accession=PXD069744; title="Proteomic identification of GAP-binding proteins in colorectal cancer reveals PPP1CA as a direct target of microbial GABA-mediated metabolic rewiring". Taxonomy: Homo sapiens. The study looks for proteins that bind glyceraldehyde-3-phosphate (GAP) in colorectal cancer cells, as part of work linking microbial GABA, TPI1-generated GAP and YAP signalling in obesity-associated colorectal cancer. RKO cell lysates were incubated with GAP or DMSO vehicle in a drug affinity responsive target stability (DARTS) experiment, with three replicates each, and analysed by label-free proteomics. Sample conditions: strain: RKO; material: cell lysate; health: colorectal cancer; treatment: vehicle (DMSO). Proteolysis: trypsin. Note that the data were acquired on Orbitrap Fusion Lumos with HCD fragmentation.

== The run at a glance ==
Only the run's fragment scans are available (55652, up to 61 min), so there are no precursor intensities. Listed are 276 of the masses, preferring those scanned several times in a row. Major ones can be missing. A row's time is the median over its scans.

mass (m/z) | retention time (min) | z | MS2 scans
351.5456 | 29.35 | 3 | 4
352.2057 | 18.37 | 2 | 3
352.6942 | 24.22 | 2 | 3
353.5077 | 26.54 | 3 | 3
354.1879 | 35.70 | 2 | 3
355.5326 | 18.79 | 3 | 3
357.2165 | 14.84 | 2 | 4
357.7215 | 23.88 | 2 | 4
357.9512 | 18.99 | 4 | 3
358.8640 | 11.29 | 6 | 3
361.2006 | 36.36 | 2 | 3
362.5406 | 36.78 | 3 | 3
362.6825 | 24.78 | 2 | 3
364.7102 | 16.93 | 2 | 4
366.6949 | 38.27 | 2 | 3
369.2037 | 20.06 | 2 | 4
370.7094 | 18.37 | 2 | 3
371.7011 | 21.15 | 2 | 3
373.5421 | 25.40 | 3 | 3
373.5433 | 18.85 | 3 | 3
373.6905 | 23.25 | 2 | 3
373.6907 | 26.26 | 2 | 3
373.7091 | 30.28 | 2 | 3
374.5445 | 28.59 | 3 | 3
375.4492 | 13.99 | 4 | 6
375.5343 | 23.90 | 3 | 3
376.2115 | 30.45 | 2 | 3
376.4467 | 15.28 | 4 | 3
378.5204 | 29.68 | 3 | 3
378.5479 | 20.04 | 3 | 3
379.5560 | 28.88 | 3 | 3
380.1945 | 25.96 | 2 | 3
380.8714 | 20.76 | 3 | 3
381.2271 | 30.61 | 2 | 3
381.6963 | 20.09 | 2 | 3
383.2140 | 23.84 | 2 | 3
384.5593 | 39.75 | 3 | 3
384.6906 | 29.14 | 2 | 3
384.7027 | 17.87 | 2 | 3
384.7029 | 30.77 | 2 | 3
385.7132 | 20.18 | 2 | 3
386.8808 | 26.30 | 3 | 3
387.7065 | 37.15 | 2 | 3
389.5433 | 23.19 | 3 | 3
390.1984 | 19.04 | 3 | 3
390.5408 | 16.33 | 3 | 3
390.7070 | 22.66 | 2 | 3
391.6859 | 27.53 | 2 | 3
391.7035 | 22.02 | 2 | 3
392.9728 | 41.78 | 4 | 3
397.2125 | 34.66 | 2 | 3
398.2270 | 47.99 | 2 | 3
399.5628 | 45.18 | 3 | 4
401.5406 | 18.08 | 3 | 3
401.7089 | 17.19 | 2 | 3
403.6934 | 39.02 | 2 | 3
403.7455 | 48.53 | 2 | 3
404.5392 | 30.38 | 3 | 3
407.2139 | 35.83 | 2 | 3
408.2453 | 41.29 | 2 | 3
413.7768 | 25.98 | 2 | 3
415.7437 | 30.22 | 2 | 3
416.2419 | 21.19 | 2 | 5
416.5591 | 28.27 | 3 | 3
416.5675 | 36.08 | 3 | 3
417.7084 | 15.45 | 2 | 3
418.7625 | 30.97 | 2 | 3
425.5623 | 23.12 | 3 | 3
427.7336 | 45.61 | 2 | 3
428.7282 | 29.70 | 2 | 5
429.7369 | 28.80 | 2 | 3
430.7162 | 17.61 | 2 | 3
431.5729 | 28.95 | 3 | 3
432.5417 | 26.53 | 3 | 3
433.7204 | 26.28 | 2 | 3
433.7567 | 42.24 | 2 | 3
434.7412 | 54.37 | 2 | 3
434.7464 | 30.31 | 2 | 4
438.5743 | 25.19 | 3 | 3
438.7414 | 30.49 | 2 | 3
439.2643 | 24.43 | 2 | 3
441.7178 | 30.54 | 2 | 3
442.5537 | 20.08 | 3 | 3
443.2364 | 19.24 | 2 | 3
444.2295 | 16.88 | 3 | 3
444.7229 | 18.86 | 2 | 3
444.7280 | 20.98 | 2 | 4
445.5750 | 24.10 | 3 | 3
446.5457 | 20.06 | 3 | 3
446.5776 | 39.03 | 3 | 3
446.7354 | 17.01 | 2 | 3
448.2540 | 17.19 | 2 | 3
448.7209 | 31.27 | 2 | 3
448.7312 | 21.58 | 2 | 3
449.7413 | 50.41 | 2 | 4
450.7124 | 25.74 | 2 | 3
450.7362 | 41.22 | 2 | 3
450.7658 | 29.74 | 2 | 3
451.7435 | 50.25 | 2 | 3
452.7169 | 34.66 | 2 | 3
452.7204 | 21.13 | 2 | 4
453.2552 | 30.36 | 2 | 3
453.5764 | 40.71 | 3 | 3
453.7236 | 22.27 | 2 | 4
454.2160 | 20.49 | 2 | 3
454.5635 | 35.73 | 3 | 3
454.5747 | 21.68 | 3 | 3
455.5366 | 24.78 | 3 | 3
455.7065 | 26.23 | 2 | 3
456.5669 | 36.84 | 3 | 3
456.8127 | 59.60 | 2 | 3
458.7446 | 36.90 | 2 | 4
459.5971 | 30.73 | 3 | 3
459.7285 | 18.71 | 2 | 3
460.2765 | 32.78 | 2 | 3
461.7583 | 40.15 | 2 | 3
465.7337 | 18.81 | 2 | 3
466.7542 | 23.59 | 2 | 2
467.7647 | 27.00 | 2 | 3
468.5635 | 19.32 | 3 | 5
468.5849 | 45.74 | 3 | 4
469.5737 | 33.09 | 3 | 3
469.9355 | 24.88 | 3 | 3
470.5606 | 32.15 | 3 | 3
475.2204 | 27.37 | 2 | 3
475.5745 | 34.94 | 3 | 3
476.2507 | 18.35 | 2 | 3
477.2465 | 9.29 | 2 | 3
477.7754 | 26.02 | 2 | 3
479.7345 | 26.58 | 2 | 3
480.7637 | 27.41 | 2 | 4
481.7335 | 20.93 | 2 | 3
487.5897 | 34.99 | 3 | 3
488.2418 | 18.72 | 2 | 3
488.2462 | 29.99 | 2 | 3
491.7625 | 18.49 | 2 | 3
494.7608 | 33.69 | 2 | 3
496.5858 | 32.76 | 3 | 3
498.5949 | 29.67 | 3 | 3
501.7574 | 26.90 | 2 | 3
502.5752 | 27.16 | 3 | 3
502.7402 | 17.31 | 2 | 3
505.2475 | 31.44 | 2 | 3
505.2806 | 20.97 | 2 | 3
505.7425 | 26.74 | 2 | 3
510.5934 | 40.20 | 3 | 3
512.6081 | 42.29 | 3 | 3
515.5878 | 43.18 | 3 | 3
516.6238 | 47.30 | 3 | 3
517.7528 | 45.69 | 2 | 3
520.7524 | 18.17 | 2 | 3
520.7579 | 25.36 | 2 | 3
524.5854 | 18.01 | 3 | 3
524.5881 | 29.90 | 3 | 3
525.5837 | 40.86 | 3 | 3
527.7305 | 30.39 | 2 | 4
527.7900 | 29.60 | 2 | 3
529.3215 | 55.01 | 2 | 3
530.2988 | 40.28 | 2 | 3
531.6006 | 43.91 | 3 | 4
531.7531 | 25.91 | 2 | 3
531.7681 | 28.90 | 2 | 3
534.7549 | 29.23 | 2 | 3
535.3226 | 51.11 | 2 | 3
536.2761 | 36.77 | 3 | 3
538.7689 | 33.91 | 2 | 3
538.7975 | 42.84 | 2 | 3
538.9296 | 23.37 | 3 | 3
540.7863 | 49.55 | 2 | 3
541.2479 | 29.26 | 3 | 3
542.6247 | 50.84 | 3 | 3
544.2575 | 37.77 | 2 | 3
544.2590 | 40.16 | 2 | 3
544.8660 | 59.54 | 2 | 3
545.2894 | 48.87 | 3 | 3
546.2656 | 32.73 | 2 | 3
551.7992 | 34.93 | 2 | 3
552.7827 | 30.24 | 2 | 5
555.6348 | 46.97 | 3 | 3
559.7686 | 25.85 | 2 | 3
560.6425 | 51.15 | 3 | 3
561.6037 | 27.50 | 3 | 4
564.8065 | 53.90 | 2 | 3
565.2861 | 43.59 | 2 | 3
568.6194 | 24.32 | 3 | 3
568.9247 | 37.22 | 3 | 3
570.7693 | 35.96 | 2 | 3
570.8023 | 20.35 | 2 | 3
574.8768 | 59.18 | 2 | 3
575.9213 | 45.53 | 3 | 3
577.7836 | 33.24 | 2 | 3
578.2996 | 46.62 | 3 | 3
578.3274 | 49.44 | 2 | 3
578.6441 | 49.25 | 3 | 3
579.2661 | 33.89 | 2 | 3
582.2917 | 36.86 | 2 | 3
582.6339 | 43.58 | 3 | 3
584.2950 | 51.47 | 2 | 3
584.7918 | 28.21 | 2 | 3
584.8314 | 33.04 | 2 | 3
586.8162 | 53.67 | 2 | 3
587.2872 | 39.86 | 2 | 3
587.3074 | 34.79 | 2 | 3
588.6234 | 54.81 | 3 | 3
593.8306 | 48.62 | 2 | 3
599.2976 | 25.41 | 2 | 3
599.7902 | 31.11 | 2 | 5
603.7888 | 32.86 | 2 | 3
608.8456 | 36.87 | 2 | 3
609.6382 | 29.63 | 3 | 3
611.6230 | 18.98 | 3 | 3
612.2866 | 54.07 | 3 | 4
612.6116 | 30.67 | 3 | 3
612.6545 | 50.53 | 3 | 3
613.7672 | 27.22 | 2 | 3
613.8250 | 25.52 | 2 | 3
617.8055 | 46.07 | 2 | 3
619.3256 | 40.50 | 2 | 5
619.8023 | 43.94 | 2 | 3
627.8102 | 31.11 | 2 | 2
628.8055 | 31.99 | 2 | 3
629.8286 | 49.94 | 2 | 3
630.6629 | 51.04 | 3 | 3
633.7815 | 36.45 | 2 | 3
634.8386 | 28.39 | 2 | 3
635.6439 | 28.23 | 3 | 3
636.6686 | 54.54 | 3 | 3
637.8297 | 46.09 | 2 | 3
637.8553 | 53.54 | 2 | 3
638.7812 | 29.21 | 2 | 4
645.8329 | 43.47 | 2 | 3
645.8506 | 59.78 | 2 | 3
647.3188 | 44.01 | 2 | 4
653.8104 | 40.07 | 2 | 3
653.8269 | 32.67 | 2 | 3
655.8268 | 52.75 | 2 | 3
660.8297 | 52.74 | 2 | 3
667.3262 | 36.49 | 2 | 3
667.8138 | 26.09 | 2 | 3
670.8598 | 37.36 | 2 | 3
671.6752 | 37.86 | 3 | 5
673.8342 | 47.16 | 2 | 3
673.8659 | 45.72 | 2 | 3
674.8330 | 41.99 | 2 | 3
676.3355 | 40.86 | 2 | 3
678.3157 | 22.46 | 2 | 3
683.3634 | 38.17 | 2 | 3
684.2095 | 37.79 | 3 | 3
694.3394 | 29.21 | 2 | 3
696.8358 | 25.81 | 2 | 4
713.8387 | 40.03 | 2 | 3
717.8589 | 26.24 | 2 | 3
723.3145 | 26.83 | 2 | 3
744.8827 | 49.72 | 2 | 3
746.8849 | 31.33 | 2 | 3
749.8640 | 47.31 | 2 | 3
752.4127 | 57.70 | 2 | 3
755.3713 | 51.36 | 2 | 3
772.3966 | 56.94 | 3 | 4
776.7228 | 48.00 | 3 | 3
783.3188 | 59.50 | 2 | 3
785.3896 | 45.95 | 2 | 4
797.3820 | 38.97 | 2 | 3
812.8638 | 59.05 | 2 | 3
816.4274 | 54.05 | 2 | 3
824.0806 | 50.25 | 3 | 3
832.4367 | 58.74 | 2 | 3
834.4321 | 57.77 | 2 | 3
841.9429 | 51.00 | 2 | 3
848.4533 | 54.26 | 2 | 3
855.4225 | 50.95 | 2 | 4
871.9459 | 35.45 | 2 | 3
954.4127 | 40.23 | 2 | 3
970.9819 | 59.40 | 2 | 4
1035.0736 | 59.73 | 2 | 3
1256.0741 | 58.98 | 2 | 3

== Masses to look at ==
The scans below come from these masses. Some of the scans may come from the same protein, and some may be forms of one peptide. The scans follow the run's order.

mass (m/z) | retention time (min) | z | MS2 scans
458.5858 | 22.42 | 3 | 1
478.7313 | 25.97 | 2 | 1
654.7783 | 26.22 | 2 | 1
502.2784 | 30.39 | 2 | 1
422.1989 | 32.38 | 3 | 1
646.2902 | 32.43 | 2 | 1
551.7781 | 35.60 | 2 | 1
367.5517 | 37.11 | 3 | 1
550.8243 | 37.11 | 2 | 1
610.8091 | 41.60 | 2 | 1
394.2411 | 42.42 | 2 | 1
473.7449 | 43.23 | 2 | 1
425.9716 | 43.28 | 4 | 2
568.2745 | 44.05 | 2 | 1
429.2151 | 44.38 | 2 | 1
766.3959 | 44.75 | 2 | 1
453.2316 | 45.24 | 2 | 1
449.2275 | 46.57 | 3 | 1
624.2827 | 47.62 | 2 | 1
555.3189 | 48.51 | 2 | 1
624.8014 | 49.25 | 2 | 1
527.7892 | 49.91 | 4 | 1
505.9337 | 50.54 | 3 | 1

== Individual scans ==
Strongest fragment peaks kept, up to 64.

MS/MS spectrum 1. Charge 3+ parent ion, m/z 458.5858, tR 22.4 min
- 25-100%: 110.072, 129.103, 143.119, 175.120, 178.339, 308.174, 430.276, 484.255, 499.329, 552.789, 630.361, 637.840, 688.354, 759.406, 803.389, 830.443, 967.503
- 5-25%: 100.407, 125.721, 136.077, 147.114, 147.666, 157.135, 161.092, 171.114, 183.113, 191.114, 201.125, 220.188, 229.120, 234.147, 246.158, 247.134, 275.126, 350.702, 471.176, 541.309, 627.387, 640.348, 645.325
Peptide call: VAVHHAEAEALAR
Confidence: very high
Protein: Acyl-coenzyme A thioesterase MBLAC2 (MBLAC2, Q68D91)
Annotated peaks: 175.120 (y(1) +R), 246.158 (y(2) +A), 430.276 (y(4) +AL), 630.361 (y(6) +AE), 759.406 (y(7) +E), 830.443 (y(8) +A), 967.503 (y(9) +H), 484.255 (y(9)^2), 552.789 (y(10)^2 +H), 637.840 (y(12)^2 +AV), 171.114 (b(2) +VA), 308.174 (b(6)^2), 541.309 (y(5)-H2O), 143.119 (a(2)), 247.134 (int(HH-CO)), 275.126 (int(HH)), 110.072 (immonium H)

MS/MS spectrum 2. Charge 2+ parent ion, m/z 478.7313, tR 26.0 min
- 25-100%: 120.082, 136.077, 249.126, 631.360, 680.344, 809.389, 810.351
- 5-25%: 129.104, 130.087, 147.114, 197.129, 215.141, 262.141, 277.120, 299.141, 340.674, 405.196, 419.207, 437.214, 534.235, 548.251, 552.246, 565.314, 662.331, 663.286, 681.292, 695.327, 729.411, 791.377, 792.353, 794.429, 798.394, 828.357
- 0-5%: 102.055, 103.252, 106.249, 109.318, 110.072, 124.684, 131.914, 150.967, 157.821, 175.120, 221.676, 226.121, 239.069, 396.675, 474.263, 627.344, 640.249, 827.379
Peptide call: FEDRFDK
Confidence: very high
Protein: Transmembrane 9 superfamily member 3 (TM9SF3, Q9HD45)
Annotated peaks: 147.114 (y(1) +K), 262.141 (y(2) +D), 565.314 (y(4) +RF), 680.344 (y(5) +D), 340.674 (y(5)^2), 809.389 (y(6) +E), 405.196 (y(6)^2), 277.120 (b(2) +FE), 548.251 (b(4) +DR), 695.327 (b(5) +F), 810.351 (b(6) +D), 129.104 (y(1)-H2O), 130.087 (y(1)-NH3), 662.331 (y(5)-H2O), 791.377 (y(6)-H2O), 792.353 (y(6)-NH3), 396.675 (b(6)-H2O^2), 249.126 (a(2)), 419.207 (int(DRF)), 534.235 (int(DRFD)), 102.055 (immonium E), 120.082 (immonium F)

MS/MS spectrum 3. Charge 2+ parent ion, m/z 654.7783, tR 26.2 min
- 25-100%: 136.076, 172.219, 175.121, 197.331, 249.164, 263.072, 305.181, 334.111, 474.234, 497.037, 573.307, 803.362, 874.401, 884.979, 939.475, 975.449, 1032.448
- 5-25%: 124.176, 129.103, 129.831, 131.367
Peptide call: M(ox)DATAN(deam)DVPSDR
Confidence: high
Protein: Protein disulfide-isomerase A4 (PDIA4, P13667)
Annotated peaks: 175.121 (y(1) +R), 474.234 (y(4) +PSD), 573.307 (y(5) +V), 803.362 (y(7) +N(deam)D), 874.401 (y(8) +A), 975.449 (y(9) +T), 263.072 (b(2) +M(ox)D), 334.111 (b(3) +A)

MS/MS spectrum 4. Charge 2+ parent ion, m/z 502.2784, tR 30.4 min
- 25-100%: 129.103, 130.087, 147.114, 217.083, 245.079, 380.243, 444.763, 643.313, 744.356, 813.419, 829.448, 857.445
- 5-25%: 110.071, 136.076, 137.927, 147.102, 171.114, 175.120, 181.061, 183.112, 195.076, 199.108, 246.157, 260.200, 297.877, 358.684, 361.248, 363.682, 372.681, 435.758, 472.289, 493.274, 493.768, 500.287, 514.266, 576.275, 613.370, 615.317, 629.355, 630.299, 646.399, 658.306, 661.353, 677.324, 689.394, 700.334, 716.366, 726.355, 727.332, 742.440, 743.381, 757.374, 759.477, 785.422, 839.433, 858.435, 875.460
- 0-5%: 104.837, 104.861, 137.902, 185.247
Peptide call: DELRETLK
Confidence: very high
Protein: Alanine--tRNA ligase, cytoplasmic (AARS1, P49588)
Annotated peaks: 147.114 (y(1) +K), 260.200 (y(2) +L), 361.248 (y(3) +T), 646.399 (y(5) +RE), 759.477 (y(6) +L), 380.243 (y(6)^2), 444.763 (y(7)^2 +E), 245.079 (b(2) +DE), 514.266 (b(4) +LR), 643.313 (b(5) +E), 744.356 (b(6) +T), 372.681 (b(6)^2), 857.445 (b(7) +L), 129.103 (y(1)-H2O), 130.087 (y(1)-NH3), 435.758 (y(7)-H2O^2), 726.355 (b(6)-H2O), 727.332 (b(6)-NH3), 363.682 (b(6)-H2O^2), 839.433 (b(7)-H2O), 217.083 (a(2)), 615.317 (a(5)), 716.366 (a(6)), 829.448 (a(7)), 493.274 (p-H2O^2), 493.768 (p-NH3^2), 500.287 (int(LRET))

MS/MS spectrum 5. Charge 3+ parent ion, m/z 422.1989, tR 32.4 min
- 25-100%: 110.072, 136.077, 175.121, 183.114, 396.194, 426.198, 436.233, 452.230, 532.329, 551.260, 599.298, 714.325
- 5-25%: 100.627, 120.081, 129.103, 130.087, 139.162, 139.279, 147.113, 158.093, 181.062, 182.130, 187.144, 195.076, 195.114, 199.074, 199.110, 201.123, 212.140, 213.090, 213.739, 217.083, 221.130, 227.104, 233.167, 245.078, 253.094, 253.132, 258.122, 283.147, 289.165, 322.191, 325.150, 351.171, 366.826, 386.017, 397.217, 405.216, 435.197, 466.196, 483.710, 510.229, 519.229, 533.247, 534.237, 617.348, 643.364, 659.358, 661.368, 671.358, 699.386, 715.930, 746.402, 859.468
Peptide call: QVADHYDNFR
Confidence: very high
Protein: Methionine--tRNA ligase, mitochondrial (MARS2, Q96GW9)
Annotated peaks: 175.121 (y(1) +R), 322.191 (y(2) +F), 436.233 (y(3) +N), 426.198 (y(6)^2 +HYD), 483.710 (y(7)^2 +D), 519.229 (y(8)^2 +A), 551.260 (b(5)), 714.325 (b(6) +Y), 158.093 (y(1)-NH3), 510.229 (y(8)-H2O^2), 396.194 (b(4)-H2O), 533.247 (b(5)-H2O), 534.237 (b(5)-NH3), 110.072 (immonium H), 120.081 (immonium F), 136.077 (immonium Y)

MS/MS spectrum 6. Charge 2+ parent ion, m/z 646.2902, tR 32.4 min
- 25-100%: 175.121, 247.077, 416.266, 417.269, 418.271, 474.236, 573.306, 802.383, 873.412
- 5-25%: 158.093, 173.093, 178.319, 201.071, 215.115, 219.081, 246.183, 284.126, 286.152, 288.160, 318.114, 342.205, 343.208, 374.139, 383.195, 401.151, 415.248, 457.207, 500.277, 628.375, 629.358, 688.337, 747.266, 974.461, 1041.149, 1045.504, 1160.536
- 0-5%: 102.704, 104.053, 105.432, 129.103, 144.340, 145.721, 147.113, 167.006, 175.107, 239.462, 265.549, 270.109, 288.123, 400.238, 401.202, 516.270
Relative to scan 3, this peptide measures about 16.98 Da lighter. Recurring here: that scan's y(1), y(4) and y(5).
Peptide call: MDATANDVPSDR
Confidence: very high
Protein: Protein disulfide-isomerase A4 (PDIA4, P13667)
Annotated peaks: 175.121 (y(1) +R), 474.236 (y(4) +PSD), 573.306 (y(5) +V), 688.337 (y(6) +D), 802.383 (y(7) +N), 873.412 (y(8) +A), 974.461 (y(9) +T), 1045.504 (y(10) +A), 1160.536 (y(11) +D), 247.077 (b(2) +MD), 318.114 (b(3) +A), 158.093 (y(1)-NH3), 457.207 (y(4)-NH3), 401.151 (b(4)-H2O), 219.081 (a(2)), 173.093 (int(AT)), 270.109 (int(DAT-H2O)), 288.123 (int(DAT)), 104.053 (immonium M)

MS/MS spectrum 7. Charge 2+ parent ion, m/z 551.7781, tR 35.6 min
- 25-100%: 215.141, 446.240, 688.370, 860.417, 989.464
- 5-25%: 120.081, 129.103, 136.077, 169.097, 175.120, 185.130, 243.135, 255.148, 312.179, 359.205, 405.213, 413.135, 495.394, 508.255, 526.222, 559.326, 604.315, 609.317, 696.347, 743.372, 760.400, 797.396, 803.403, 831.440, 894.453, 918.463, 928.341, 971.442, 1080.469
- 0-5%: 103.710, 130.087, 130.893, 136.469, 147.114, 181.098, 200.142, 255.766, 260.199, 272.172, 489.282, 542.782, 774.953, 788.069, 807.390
Peptide call: LEGDQ(deam)ISSPR
Confidence: very high
Protein: Uridine phosphorylase 1 (UPP1, Q16831)
Annotated peaks: 175.120 (y(1) +R), 272.172 (y(2) +P), 359.205 (y(3) +S), 446.240 (y(4) +S), 559.326 (y(5) +I), 688.370 (y(6) +Q(deam)), 803.403 (y(7) +D), 860.417 (y(8) +G), 989.464 (y(9) +E), 243.135 (b(2) +LE), 255.148 (y(2)-NH3), 971.442 (y(9)-H2O), 526.222 (b(5)-H2O), 215.141 (a(2)), 542.782 (p-H2O^2)

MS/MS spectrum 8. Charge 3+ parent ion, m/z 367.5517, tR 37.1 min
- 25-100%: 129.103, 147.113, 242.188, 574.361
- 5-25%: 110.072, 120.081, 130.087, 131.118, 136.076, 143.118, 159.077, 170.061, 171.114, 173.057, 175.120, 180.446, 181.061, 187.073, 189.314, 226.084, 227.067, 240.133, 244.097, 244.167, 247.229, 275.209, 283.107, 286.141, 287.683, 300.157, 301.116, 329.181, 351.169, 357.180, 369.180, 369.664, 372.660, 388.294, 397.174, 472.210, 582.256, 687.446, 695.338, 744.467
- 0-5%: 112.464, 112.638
Peptide call: IQDGLGELKK
Confidence: very high
Protein: Cullin-1 (CUL1, Q13616)
Annotated peaks: 147.113 (y(1) +K), 275.209 (y(2) +K), 388.294 (y(3) +L), 574.361 (y(5) +GE), 287.683 (y(5)^2), 687.446 (y(6) +L), 744.467 (y(7) +G), 357.180 (b(3) +IQD), 129.103 (y(1)-H2O), 130.087 (y(1)-NH3), 397.174 (b(4)-NH3), 695.338 (b(7)-H2O), 329.181 (a(3)), 286.141 (int(DGL)), 300.157 (int(LGE)), 301.116 (int(QDG))

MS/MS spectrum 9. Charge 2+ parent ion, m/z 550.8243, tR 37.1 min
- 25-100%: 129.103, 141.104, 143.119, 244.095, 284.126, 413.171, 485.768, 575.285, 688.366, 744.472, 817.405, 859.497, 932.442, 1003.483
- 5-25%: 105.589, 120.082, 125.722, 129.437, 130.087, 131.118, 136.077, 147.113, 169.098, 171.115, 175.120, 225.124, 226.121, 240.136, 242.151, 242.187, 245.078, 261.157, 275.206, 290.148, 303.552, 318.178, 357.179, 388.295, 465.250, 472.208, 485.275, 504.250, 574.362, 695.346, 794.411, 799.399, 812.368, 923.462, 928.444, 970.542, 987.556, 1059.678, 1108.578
The same neutral mass as scan 8, at another charge and at about the same time. Recurring here: scan 8's b(3), y(1), y(2), y(3), y(5) and y(7).
Peptide call: IQDGLGELKK
Confidence: very high
Protein: Cullin-1 (CUL1, Q13616)
Annotated peaks: 147.113 (y(1) +K), 275.206 (y(2) +K), 388.295 (y(3) +L), 574.362 (y(5) +GE), 744.472 (y(7) +GL), 859.497 (y(8) +D), 987.556 (y(9) +Q), 242.151 (b(2) +IQ), 357.179 (b(3) +D), 129.103 (y(1)-H2O), 130.087 (y(1)-NH3), 970.542 (y(9)-NH3), 485.275 (y(9)-H2O^2), 485.768 (y(9)-NH3^2), 225.124 (b(2)-NH3), 695.346 (b(7)-H2O)

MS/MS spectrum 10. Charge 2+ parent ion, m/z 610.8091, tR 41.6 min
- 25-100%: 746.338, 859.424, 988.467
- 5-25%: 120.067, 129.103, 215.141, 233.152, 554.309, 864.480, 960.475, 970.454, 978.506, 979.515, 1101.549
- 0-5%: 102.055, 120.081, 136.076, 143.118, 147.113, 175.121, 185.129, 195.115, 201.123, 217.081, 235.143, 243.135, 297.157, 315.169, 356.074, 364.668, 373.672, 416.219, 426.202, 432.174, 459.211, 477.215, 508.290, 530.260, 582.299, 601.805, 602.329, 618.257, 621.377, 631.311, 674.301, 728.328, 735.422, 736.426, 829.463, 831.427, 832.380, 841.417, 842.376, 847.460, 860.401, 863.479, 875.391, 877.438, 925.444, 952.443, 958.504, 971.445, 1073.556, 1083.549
Peptide call: KGESQTDIEIT
Confidence: very high
Protein: T-complex protein 1 subunit gamma (CCT3, P49368)
Annotated peaks: 120.067 (y(1) +T), 233.152 (y(2) +I), 315.169 (b(3) +KGE), 530.260 (b(5) +SQ), 631.311 (b(6) +T), 746.338 (b(7) +D), 373.672 (b(7)^2), 859.424 (b(8) +I), 988.467 (b(9) +E), 1101.549 (b(10) +I), 102.055 (y(1)-H2O), 215.141 (y(2)-H2O), 297.157 (b(3)-H2O), 728.328 (b(7)-H2O), 364.668 (b(7)-H2O^2), 841.417 (b(8)-H2O), 970.454 (b(9)-H2O), 971.445 (b(9)-NH3), 1083.549 (b(10)-H2O), 831.427 (a(8)), 960.475 (a(9)), 1073.556 (a(10)), 601.805 (p-H2O^2), 243.135 (int(IE)), 432.174 (int(SQTD)), 459.211 (int(TDIE))

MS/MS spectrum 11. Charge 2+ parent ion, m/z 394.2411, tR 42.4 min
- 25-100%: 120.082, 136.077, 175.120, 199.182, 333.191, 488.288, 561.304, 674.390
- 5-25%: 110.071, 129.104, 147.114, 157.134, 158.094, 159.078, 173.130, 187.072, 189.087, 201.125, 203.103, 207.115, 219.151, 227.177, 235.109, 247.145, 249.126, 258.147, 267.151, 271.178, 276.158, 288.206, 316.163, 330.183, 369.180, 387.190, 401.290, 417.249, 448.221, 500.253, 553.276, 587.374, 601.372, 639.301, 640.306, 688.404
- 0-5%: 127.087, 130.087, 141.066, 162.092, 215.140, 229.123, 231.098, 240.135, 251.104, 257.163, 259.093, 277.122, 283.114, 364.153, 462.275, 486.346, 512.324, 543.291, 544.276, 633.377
Peptide call: VSAELLR
Confidence: low
Not ruled out: VSAEIIR (low)
Protein: Juxtaposed with another zinc finger protein 1 (JAZF1, Q86VZ6) (or a close relative)
Annotated peaks under the best match: 175.120 (y(1) +R), 288.206 (y(2) +L), 401.290 (y(3) +L), 601.372 (y(5) +AE), 688.404 (y(6) +S), 258.147 (b(3) +VSA), 387.190 (b(4) +E), 158.094 (y(1)-NH3), 271.178 (y(2)-NH3), 512.324 (y(4)-H2O), 240.135 (b(3)-H2O), 369.180 (b(4)-H2O)
Likely interfering peptide: LILDSAR, 2+, precursor 394.24. Ions: 227.177 (b(2)), 333.191 (y(3)), 448.221 (y(4)), 561.304 (y(5)), 674.390 (y(6))

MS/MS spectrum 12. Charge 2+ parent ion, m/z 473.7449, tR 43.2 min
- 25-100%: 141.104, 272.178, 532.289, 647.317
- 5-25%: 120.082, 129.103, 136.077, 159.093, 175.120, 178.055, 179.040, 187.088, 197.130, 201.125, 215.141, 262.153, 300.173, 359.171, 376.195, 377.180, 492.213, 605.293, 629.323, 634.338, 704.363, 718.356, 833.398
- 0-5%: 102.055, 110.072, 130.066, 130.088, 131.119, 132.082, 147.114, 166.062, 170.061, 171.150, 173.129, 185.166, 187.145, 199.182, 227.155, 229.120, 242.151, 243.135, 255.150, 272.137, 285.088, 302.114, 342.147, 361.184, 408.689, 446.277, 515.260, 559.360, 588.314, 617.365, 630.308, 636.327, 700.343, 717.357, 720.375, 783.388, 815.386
Peptide call: LWDGVSNR
Confidence: very high
Protein: Cleavage stimulation factor subunit 1 (CSTF1, Q05048)
Annotated peaks: 175.120 (y(1) +R), 376.195 (y(3) +SN), 532.289 (y(5) +GV), 647.317 (y(6) +D), 833.398 (y(7) +W), 300.173 (b(2) +LW), 272.137 (y(2)-NH3), 359.171 (y(3)-NH3), 515.260 (y(5)-NH3), 815.386 (y(7)-H2O), 408.689 (y(7)-NH3^2), 272.178 (a(2)), 302.114 (int(WD)), 159.093 (immonium W)

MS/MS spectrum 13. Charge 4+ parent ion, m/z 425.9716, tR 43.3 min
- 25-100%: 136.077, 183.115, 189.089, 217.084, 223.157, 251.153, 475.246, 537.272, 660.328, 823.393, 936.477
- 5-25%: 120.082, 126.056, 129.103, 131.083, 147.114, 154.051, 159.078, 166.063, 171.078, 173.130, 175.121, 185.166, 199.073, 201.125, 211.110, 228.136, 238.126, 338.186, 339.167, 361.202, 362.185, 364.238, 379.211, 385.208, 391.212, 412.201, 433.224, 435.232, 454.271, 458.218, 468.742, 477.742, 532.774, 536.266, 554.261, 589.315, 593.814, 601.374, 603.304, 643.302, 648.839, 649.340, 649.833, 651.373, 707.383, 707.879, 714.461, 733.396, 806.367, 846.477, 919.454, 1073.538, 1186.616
Peptide call: ASEVQLHLYGQHYR
Confidence: very high
Protein: Ectonucleoside triphosphate diphosphohydrolase 2 (ENTPD2, Q9Y5L3)
Annotated peaks: 175.121 (y(1) +R), 338.186 (y(2) +Y), 475.246 (y(3) +H), 238.126 (y(3)^2), 603.304 (y(4) +Q), 660.328 (y(5) +G), 823.393 (y(6) +Y), 412.201 (y(6)^2), 936.477 (y(7) +L), 468.742 (y(7)^2), 1073.538 (y(8) +H), 537.272 (y(8)^2), 1186.616 (y(9) +L), 593.814 (y(9)^2), 707.383 (y(11)^2 +VQ), 159.078 (b(2) +AS), 458.218 (y(3)-NH3), 643.302 (y(5)-NH3), 806.367 (y(6)-NH3), 919.454 (y(7)-NH3), 131.083 (a(2)), 189.089 (int(SE-CO)), 199.073 (int(SE-H2O)), 217.084 (int(SE)), 223.157 (int(LH-CO)), 228.136 (int(VQ)), 251.153 (int(LH)), 364.238 (int(LHL)), 379.211 (int(QLH)), 136.077 (immonium Y), 707.879 (y(11)^2 13C)

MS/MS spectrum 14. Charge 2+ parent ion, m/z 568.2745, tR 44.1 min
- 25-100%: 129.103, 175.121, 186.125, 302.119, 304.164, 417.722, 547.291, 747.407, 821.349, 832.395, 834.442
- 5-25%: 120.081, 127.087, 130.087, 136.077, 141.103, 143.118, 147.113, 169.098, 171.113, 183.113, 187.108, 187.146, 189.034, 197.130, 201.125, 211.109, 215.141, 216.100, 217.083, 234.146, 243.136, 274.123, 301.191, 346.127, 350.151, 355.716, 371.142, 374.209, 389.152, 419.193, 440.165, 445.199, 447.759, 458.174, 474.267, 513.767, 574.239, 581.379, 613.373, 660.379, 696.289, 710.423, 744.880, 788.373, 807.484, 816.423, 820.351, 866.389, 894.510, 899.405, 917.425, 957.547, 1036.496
Peptide call: (fo)-C(cam)LSSLKDER
Confidence: high
Protein: 6-phosphogluconate dehydrogenase, decarboxylating (PGD, P52209)
Annotated peaks: 175.121 (y(1) +R), 304.164 (y(2) +E), 419.193 (y(3) +D), 547.291 (y(4) +K), 660.379 (y(5) +L), 747.407 (y(6) +S), 374.209 (y(6)^2), 834.442 (y(7) +S), 417.722 (y(7)^2), 474.267 (y(8)^2 +L), 189.034 (b(1) +(fo)-C(cam)), 302.119 (b(2) +L), 389.152 (b(3) +S), 832.395 (b(7)), 816.423 (y(7)-H2O), 371.142 (b(3)-H2O), 458.174 (b(4)-H2O), 274.123 (a(2)), 183.113 (int(LS-H2O)), 201.125 (int(LS))

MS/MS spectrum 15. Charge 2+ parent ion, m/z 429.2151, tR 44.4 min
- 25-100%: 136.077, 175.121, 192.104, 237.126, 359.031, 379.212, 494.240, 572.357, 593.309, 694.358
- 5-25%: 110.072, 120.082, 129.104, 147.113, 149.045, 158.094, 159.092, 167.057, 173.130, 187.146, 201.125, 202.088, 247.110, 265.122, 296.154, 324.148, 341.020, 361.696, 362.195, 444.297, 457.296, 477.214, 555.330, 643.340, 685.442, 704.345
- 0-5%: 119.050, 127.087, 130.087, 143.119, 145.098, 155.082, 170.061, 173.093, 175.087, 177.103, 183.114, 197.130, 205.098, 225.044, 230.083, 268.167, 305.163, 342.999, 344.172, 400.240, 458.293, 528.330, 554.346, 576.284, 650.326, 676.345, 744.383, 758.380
Peptide call: YTVDGFR
Confidence: very high
Protein: Methionine--tRNA ligase, mitochondrial (MARS2, Q96GW9)
Annotated peaks: 175.121 (y(1) +R), 379.212 (y(3) +GF), 494.240 (y(4) +D), 593.309 (y(5) +V), 694.358 (y(6) +T), 265.122 (b(2) +YT), 158.094 (y(1)-NH3), 305.163 (y(2)-NH3), 477.214 (y(4)-NH3), 576.284 (y(5)-NH3), 676.345 (y(6)-H2O), 247.110 (b(2)-H2O), 237.126 (a(2)), 173.130 (int(TV-CO)), 177.103 (int(GF-CO)), 183.114 (int(TV-H2O)), 201.125 (int(TV)), 205.098 (int(GF)), 120.082 (immonium F), 136.077 (immonium Y)

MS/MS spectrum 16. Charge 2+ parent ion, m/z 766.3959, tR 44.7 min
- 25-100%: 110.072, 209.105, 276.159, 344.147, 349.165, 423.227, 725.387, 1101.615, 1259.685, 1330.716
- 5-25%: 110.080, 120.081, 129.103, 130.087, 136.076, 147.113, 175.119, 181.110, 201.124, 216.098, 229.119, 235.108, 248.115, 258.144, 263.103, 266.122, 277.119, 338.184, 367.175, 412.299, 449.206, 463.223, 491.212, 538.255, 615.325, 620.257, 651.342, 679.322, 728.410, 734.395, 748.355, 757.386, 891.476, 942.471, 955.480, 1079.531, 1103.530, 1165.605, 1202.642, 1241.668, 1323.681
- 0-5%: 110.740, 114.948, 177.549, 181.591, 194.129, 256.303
Peptide call: HAGTPLYLGATAGM(ox)R
Confidence: high
Protein: Ectonucleoside triphosphate diphosphohydrolase 2 (ENTPD2, Q9Y5L3)
Annotated peaks: 175.119 (y(1) +R), 679.322 (y(7)), 955.480 (y(9) +YL), 1165.605 (y(11) +PL), 1323.681 (y(13) +GT), 209.105 (b(2) +HA), 266.122 (b(3) +G), 367.175 (b(4) +T), 615.325 (y(7)-CH4SO), 728.410 (y(8)-CH4SO), 891.476 (y(9)-CH4SO), 1101.615 (y(11)-CH4SO), 1259.685 (y(13)-CH4SO), 1330.716 (y(14)-CH4SO), 248.115 (b(3)-H2O), 349.165 (b(4)-H2O), 181.110 (a(2)), 734.395 (p-CH4SO^2), 757.386 (p-H2O^2), 110.072 (immonium H), 136.076 (immonium Y)

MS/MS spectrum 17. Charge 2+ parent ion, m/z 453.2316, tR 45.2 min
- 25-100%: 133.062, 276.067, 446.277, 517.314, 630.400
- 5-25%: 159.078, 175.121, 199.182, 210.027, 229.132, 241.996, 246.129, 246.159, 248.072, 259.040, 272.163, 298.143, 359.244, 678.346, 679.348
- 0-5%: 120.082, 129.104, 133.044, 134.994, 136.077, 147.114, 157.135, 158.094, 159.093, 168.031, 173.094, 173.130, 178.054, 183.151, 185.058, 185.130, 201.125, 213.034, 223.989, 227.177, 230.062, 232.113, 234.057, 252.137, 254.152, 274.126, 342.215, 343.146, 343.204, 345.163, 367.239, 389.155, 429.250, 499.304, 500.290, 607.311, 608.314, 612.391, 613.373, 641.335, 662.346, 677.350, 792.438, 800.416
Peptide call: DC(cam)LASIAR
Confidence: very high
Protein: Tubulin--tyrosine ligase-like protein 12 (TTLL12, Q14166)
Annotated peaks: 175.121 (y(1) +R), 246.159 (y(2) +A), 359.244 (y(3) +I), 446.277 (y(4) +S), 517.314 (y(5) +A), 630.400 (y(6) +L), 276.067 (b(2) +DC(cam)), 389.155 (b(3) +L), 158.094 (y(1)-NH3), 229.132 (y(2)-NH3), 342.215 (y(3)-NH3), 429.250 (y(4)-NH3), 499.304 (y(5)-H2O), 500.290 (y(5)-NH3), 612.391 (y(6)-H2O), 613.373 (y(6)-NH3), 248.072 (a(2)), 157.135 (int(LA-CO)), 159.078 (int(AS)), 173.130 (int(SI-CO)), 185.130 (int(LA)), 201.125 (int(SI)), 246.129 (int(C(cam)L-CO)), 254.152 (int(LAS-H2O)), 272.163 (int(LAS)), 274.126 (int(C(cam)L)), 345.163 (int(C(cam)LA)), 133.044 (immonium C(cam))

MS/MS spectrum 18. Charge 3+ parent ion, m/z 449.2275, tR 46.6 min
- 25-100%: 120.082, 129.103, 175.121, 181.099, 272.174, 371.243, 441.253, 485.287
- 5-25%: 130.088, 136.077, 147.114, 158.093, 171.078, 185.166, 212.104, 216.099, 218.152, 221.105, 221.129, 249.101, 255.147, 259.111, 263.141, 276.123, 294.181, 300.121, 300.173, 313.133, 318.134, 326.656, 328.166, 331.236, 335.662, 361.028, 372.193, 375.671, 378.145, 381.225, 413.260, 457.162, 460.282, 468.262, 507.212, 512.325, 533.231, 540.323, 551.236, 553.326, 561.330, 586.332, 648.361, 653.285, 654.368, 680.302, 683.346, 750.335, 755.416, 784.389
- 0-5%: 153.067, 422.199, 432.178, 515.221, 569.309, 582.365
Peptide call: (fo)-FHHTFSTEIAK
Confidence: high
Protein: Protein disulfide-isomerase A4 (PDIA4, P13667)
Annotated peaks: 147.114 (y(1) +K), 218.152 (y(2) +A), 331.236 (y(3) +I), 460.282 (y(4) +E), 561.330 (y(5) +T), 648.361 (y(6) +S), 313.133 (b(2) +(fo)-FH), 551.236 (b(4) +HT), 276.123 (b(4)^2), 129.103 (y(1)-H2O), 130.088 (y(1)-NH3), 432.178 (b(3)-H2O), 533.231 (b(4)-H2O), 680.302 (b(5)-H2O), 422.199 (a(3)), 300.121 (int(STE-H2O)), 318.134 (int(STE)), 120.082 (immonium F)

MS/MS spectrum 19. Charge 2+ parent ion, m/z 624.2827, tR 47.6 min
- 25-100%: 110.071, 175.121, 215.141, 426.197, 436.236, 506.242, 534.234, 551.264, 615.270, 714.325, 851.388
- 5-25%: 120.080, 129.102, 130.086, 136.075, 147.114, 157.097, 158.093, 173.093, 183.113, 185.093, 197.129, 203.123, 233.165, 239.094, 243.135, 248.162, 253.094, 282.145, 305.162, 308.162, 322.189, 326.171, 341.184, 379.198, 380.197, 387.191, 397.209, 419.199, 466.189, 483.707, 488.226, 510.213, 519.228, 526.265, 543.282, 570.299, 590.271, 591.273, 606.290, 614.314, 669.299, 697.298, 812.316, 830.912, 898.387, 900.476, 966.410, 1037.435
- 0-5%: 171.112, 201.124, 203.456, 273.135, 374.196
Relative to scan 5, this peptide measures about 17.02 Da lighter. Recurring here: scan 5's y(1), y(2), y(3), y(6)^2, y(7)^2 and y(8)^2. Shifted by that mass: that scan's b(5) to 534.234, b(6) to 697.298.
Peptide call: (pyro)-QVADHYDNFR
Confidence: very high
Protein: Methionine--tRNA ligase, mitochondrial (MARS2, Q96GW9)
Annotated peaks: 175.121 (y(1) +R), 322.189 (y(2) +F), 436.236 (y(3) +N), 551.264 (y(4) +D), 714.325 (y(5) +Y), 851.388 (y(6) +H), 426.197 (y(6)^2), 966.410 (y(7) +D), 483.707 (y(7)^2), 1037.435 (y(8) +A), 519.228 (y(8)^2), 282.145 (b(3) +(pyro)-QVA), 534.234 (b(5) +DH), 697.298 (b(6) +Y), 812.316 (b(7) +D), 158.093 (y(1)-NH3), 305.162 (y(2)-NH3), 419.199 (y(3)-NH3), 510.213 (y(8)-H2O^2), 183.113 (a(2)), 506.242 (a(5)), 669.299 (a(6)), 615.270 (p-H2O^2), 171.112 (int(VA)), 253.094 (int(DH)), 110.071 (immonium H), 120.080 (immonium F), 136.075 (immonium Y)

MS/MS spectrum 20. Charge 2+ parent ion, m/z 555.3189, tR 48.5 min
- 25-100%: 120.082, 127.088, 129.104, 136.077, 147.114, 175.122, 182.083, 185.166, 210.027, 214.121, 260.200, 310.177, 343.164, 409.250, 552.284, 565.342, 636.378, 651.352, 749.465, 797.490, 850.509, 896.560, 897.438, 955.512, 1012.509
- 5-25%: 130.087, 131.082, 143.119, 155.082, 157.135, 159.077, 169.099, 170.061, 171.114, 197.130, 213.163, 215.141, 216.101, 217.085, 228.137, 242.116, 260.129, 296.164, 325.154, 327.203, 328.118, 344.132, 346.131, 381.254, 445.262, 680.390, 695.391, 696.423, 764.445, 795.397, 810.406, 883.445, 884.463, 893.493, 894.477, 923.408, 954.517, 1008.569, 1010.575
Peptide call: TGTTIAGVVYK
Confidence: very high
Protein: Proteasome subunit beta type-7 (PSMB7, Q99436)
Annotated peaks: 147.114 (y(1) +K), 310.177 (y(2) +Y), 409.250 (y(3) +V), 565.342 (y(5) +GV), 636.378 (y(6) +A), 749.465 (y(7) +I), 850.509 (y(8) +T), 1008.569 (y(10) +GT), 159.077 (b(2) +TG), 260.129 (b(3) +T), 129.104 (y(1)-H2O), 130.087 (y(1)-NH3), 242.116 (b(3)-H2O), 343.164 (b(4)-H2O), 131.082 (a(2)), 228.137 (int(AGV)), 136.077 (immonium Y)

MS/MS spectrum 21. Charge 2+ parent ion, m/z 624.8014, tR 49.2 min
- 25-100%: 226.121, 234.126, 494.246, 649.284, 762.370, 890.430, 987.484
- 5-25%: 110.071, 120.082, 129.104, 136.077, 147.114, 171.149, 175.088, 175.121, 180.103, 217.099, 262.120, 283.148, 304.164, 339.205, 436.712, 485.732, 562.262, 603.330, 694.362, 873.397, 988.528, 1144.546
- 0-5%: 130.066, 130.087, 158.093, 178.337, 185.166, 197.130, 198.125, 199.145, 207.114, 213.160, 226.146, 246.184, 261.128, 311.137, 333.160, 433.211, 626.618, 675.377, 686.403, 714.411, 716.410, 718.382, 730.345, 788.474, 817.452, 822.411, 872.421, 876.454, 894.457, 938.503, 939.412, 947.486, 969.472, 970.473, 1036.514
Peptide call: NFPQLSEEER
Confidence: very high
Protein: Transmembrane protein 41B (TMEM41B, Q5BJD5)
Annotated peaks: 175.121 (y(1) +R), 304.164 (y(2) +E), 433.211 (y(3) +E), 649.284 (y(5) +SE), 762.370 (y(6) +L), 890.430 (y(7) +Q), 987.484 (y(8) +P), 494.246 (y(8)^2), 262.120 (b(2) +NF), 158.093 (y(1)-NH3), 872.421 (y(7)-H2O), 873.397 (y(7)-NH3), 436.712 (y(7)-H2O^2), 969.472 (y(8)-H2O), 485.732 (y(8)-NH3^2), 234.126 (a(2)), 198.125 (int(PQ-CO)), 226.121 (int(PQ)), 339.205 (int(PQL)), 120.082 (immonium F), 970.473 (y(8)-H2O 13C)

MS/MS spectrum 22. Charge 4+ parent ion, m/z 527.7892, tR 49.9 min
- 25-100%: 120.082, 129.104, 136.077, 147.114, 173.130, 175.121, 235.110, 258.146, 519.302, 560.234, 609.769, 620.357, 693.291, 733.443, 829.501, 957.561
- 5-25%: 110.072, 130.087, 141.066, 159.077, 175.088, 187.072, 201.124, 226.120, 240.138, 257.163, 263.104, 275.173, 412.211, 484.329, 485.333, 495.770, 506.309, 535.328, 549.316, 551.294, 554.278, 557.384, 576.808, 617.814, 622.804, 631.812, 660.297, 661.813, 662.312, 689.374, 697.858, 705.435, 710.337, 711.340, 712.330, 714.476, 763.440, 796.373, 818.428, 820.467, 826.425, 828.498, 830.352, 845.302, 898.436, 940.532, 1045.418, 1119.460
Peptide call: RPIM(ox)SNHTATHILNFALR
Confidence: high
Protein: Alanine--tRNA ligase, cytoplasmic (AARS1, P49588)
Annotated peaks: 175.121 (y(1) +R), 506.309 (y(4) +FAL), 620.357 (y(5) +N), 733.443 (y(6) +L), 631.812 (b(11)^2), 829.501 (y(7)-NH3), 554.278 (b(10)-H2O^2), 622.804 (b(11)-H2O^2), 110.072 (immonium H), 120.082 (immonium F)

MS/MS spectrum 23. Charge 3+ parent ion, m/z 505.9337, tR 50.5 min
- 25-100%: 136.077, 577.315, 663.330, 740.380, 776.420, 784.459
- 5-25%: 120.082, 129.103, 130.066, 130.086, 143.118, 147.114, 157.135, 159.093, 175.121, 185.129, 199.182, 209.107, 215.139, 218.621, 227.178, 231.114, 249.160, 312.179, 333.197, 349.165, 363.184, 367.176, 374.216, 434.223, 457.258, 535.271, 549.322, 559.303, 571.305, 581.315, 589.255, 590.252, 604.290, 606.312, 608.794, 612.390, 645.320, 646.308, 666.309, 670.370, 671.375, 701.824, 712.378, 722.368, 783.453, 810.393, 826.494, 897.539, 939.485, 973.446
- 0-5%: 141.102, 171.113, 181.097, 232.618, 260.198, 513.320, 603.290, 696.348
Compared with scan 16, the neutral mass is about 16.00 Da lighter. Recurring here: scan 16's b(2), b(4) and y(1). Shifted by that mass: scan 16's y(7) to 663.330, y(9) to 939.485.
Peptide call: HAGTPLYLGATAGMR
Confidence: very high
Protein: Ectonucleoside triphosphate diphosphohydrolase 2 (ENTPD2, Q9Y5L3)
Annotated peaks: 175.121 (y(1) +R), 363.184 (y(3) +GM), 434.223 (y(4) +A), 535.271 (y(5) +T), 606.312 (y(6) +A), 663.330 (y(7) +G), 776.420 (y(8) +L), 939.485 (y(9) +Y), 209.107 (b(2) +HA), 367.176 (b(4) +GT), 232.618 (b(5)^2 +P), 577.315 (b(6) +L), 740.380 (b(7) +Y), 645.320 (y(7)-H2O), 646.308 (y(7)-NH3), 349.165 (b(4)-H2O), 559.303 (b(6)-H2O), 722.368 (b(7)-H2O), 549.322 (a(6)), 143.118 (int(LG-CO)), 171.113 (int(LG)), 136.077 (immonium Y)

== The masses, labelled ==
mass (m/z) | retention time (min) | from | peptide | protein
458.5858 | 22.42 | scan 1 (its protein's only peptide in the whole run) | VAVHHAEAEALAR | MBLAC2 (rests on one peptide)
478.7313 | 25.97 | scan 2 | FEDRFDK | TM9SF3
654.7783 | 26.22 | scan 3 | M(ox)DATAN(deam)DVPSDR | PDIA4
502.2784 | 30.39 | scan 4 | DELRETLK | AARS1
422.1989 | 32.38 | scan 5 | QVADHYDNFR | MARS2
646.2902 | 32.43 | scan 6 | MDATANDVPSDR | PDIA4
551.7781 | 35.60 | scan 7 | LEGDQ(deam)ISSPR | UPP1
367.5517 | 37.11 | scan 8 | IQDGLGELKK | CUL1
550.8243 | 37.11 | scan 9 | IQDGLGELKK | CUL1
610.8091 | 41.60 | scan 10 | KGESQTDIEIT | CCT3
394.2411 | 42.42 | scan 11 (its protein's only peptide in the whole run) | VSAELLR (I or L uncertain) | JAZF1 (or a close relative) (rests on one peptide)
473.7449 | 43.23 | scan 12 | LWDGVSNR | CSTF1
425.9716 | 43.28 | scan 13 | ASEVQLHLYGQHYR | ENTPD2
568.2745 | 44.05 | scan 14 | (fo)-C(cam)LSSLKDER | PGD
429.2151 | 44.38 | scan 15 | YTVDGFR | MARS2
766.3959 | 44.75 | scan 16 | HAGTPLYLGATAGM(ox)R | ENTPD2
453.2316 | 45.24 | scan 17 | DC(cam)LASIAR | TTLL12
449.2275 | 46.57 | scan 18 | (fo)-FHHTFSTEIAK | PDIA4
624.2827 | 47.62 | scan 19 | (pyro)-QVADHYDNFR | MARS2
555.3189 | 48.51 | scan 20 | TGTTIAGVVYK | PSMB7
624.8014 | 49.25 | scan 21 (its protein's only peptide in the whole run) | NFPQLSEEER | TMEM41B (rests on one peptide)
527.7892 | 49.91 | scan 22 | RPIM(ox)SNHTATHILNFALR | AARS1
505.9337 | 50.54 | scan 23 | HAGTPLYLGATAGMR | ENTPD2

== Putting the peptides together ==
- Scans 3, 6 and 18: 2 peptides of Protein disulfide-isomerase A4 (PDIA4, P13667). These scans cover residues 336-346 and 583-594 of its 645 residues.
- Scans 4 and 22: 2 peptides of Alanine--tRNA ligase, cytoplasmic (AARS1, P49588). These scans cover residues 599-616 and 813-820 of its 968 residues.
- Scans 5, 15 and 19: 2 peptides of Methionine--tRNA ligase, mitochondrial (MARS2, Q96GW9). These scans cover residues 365-371 and 459-468 of its 593 residues.
- Scans 13, 16 and 23: 2 peptides of Ectonucleoside triphosphate diphosphohydrolase 2 (ENTPD2, Q9Y5L3). These scans cover residues 112-126 and 221-234 of its 495 residues.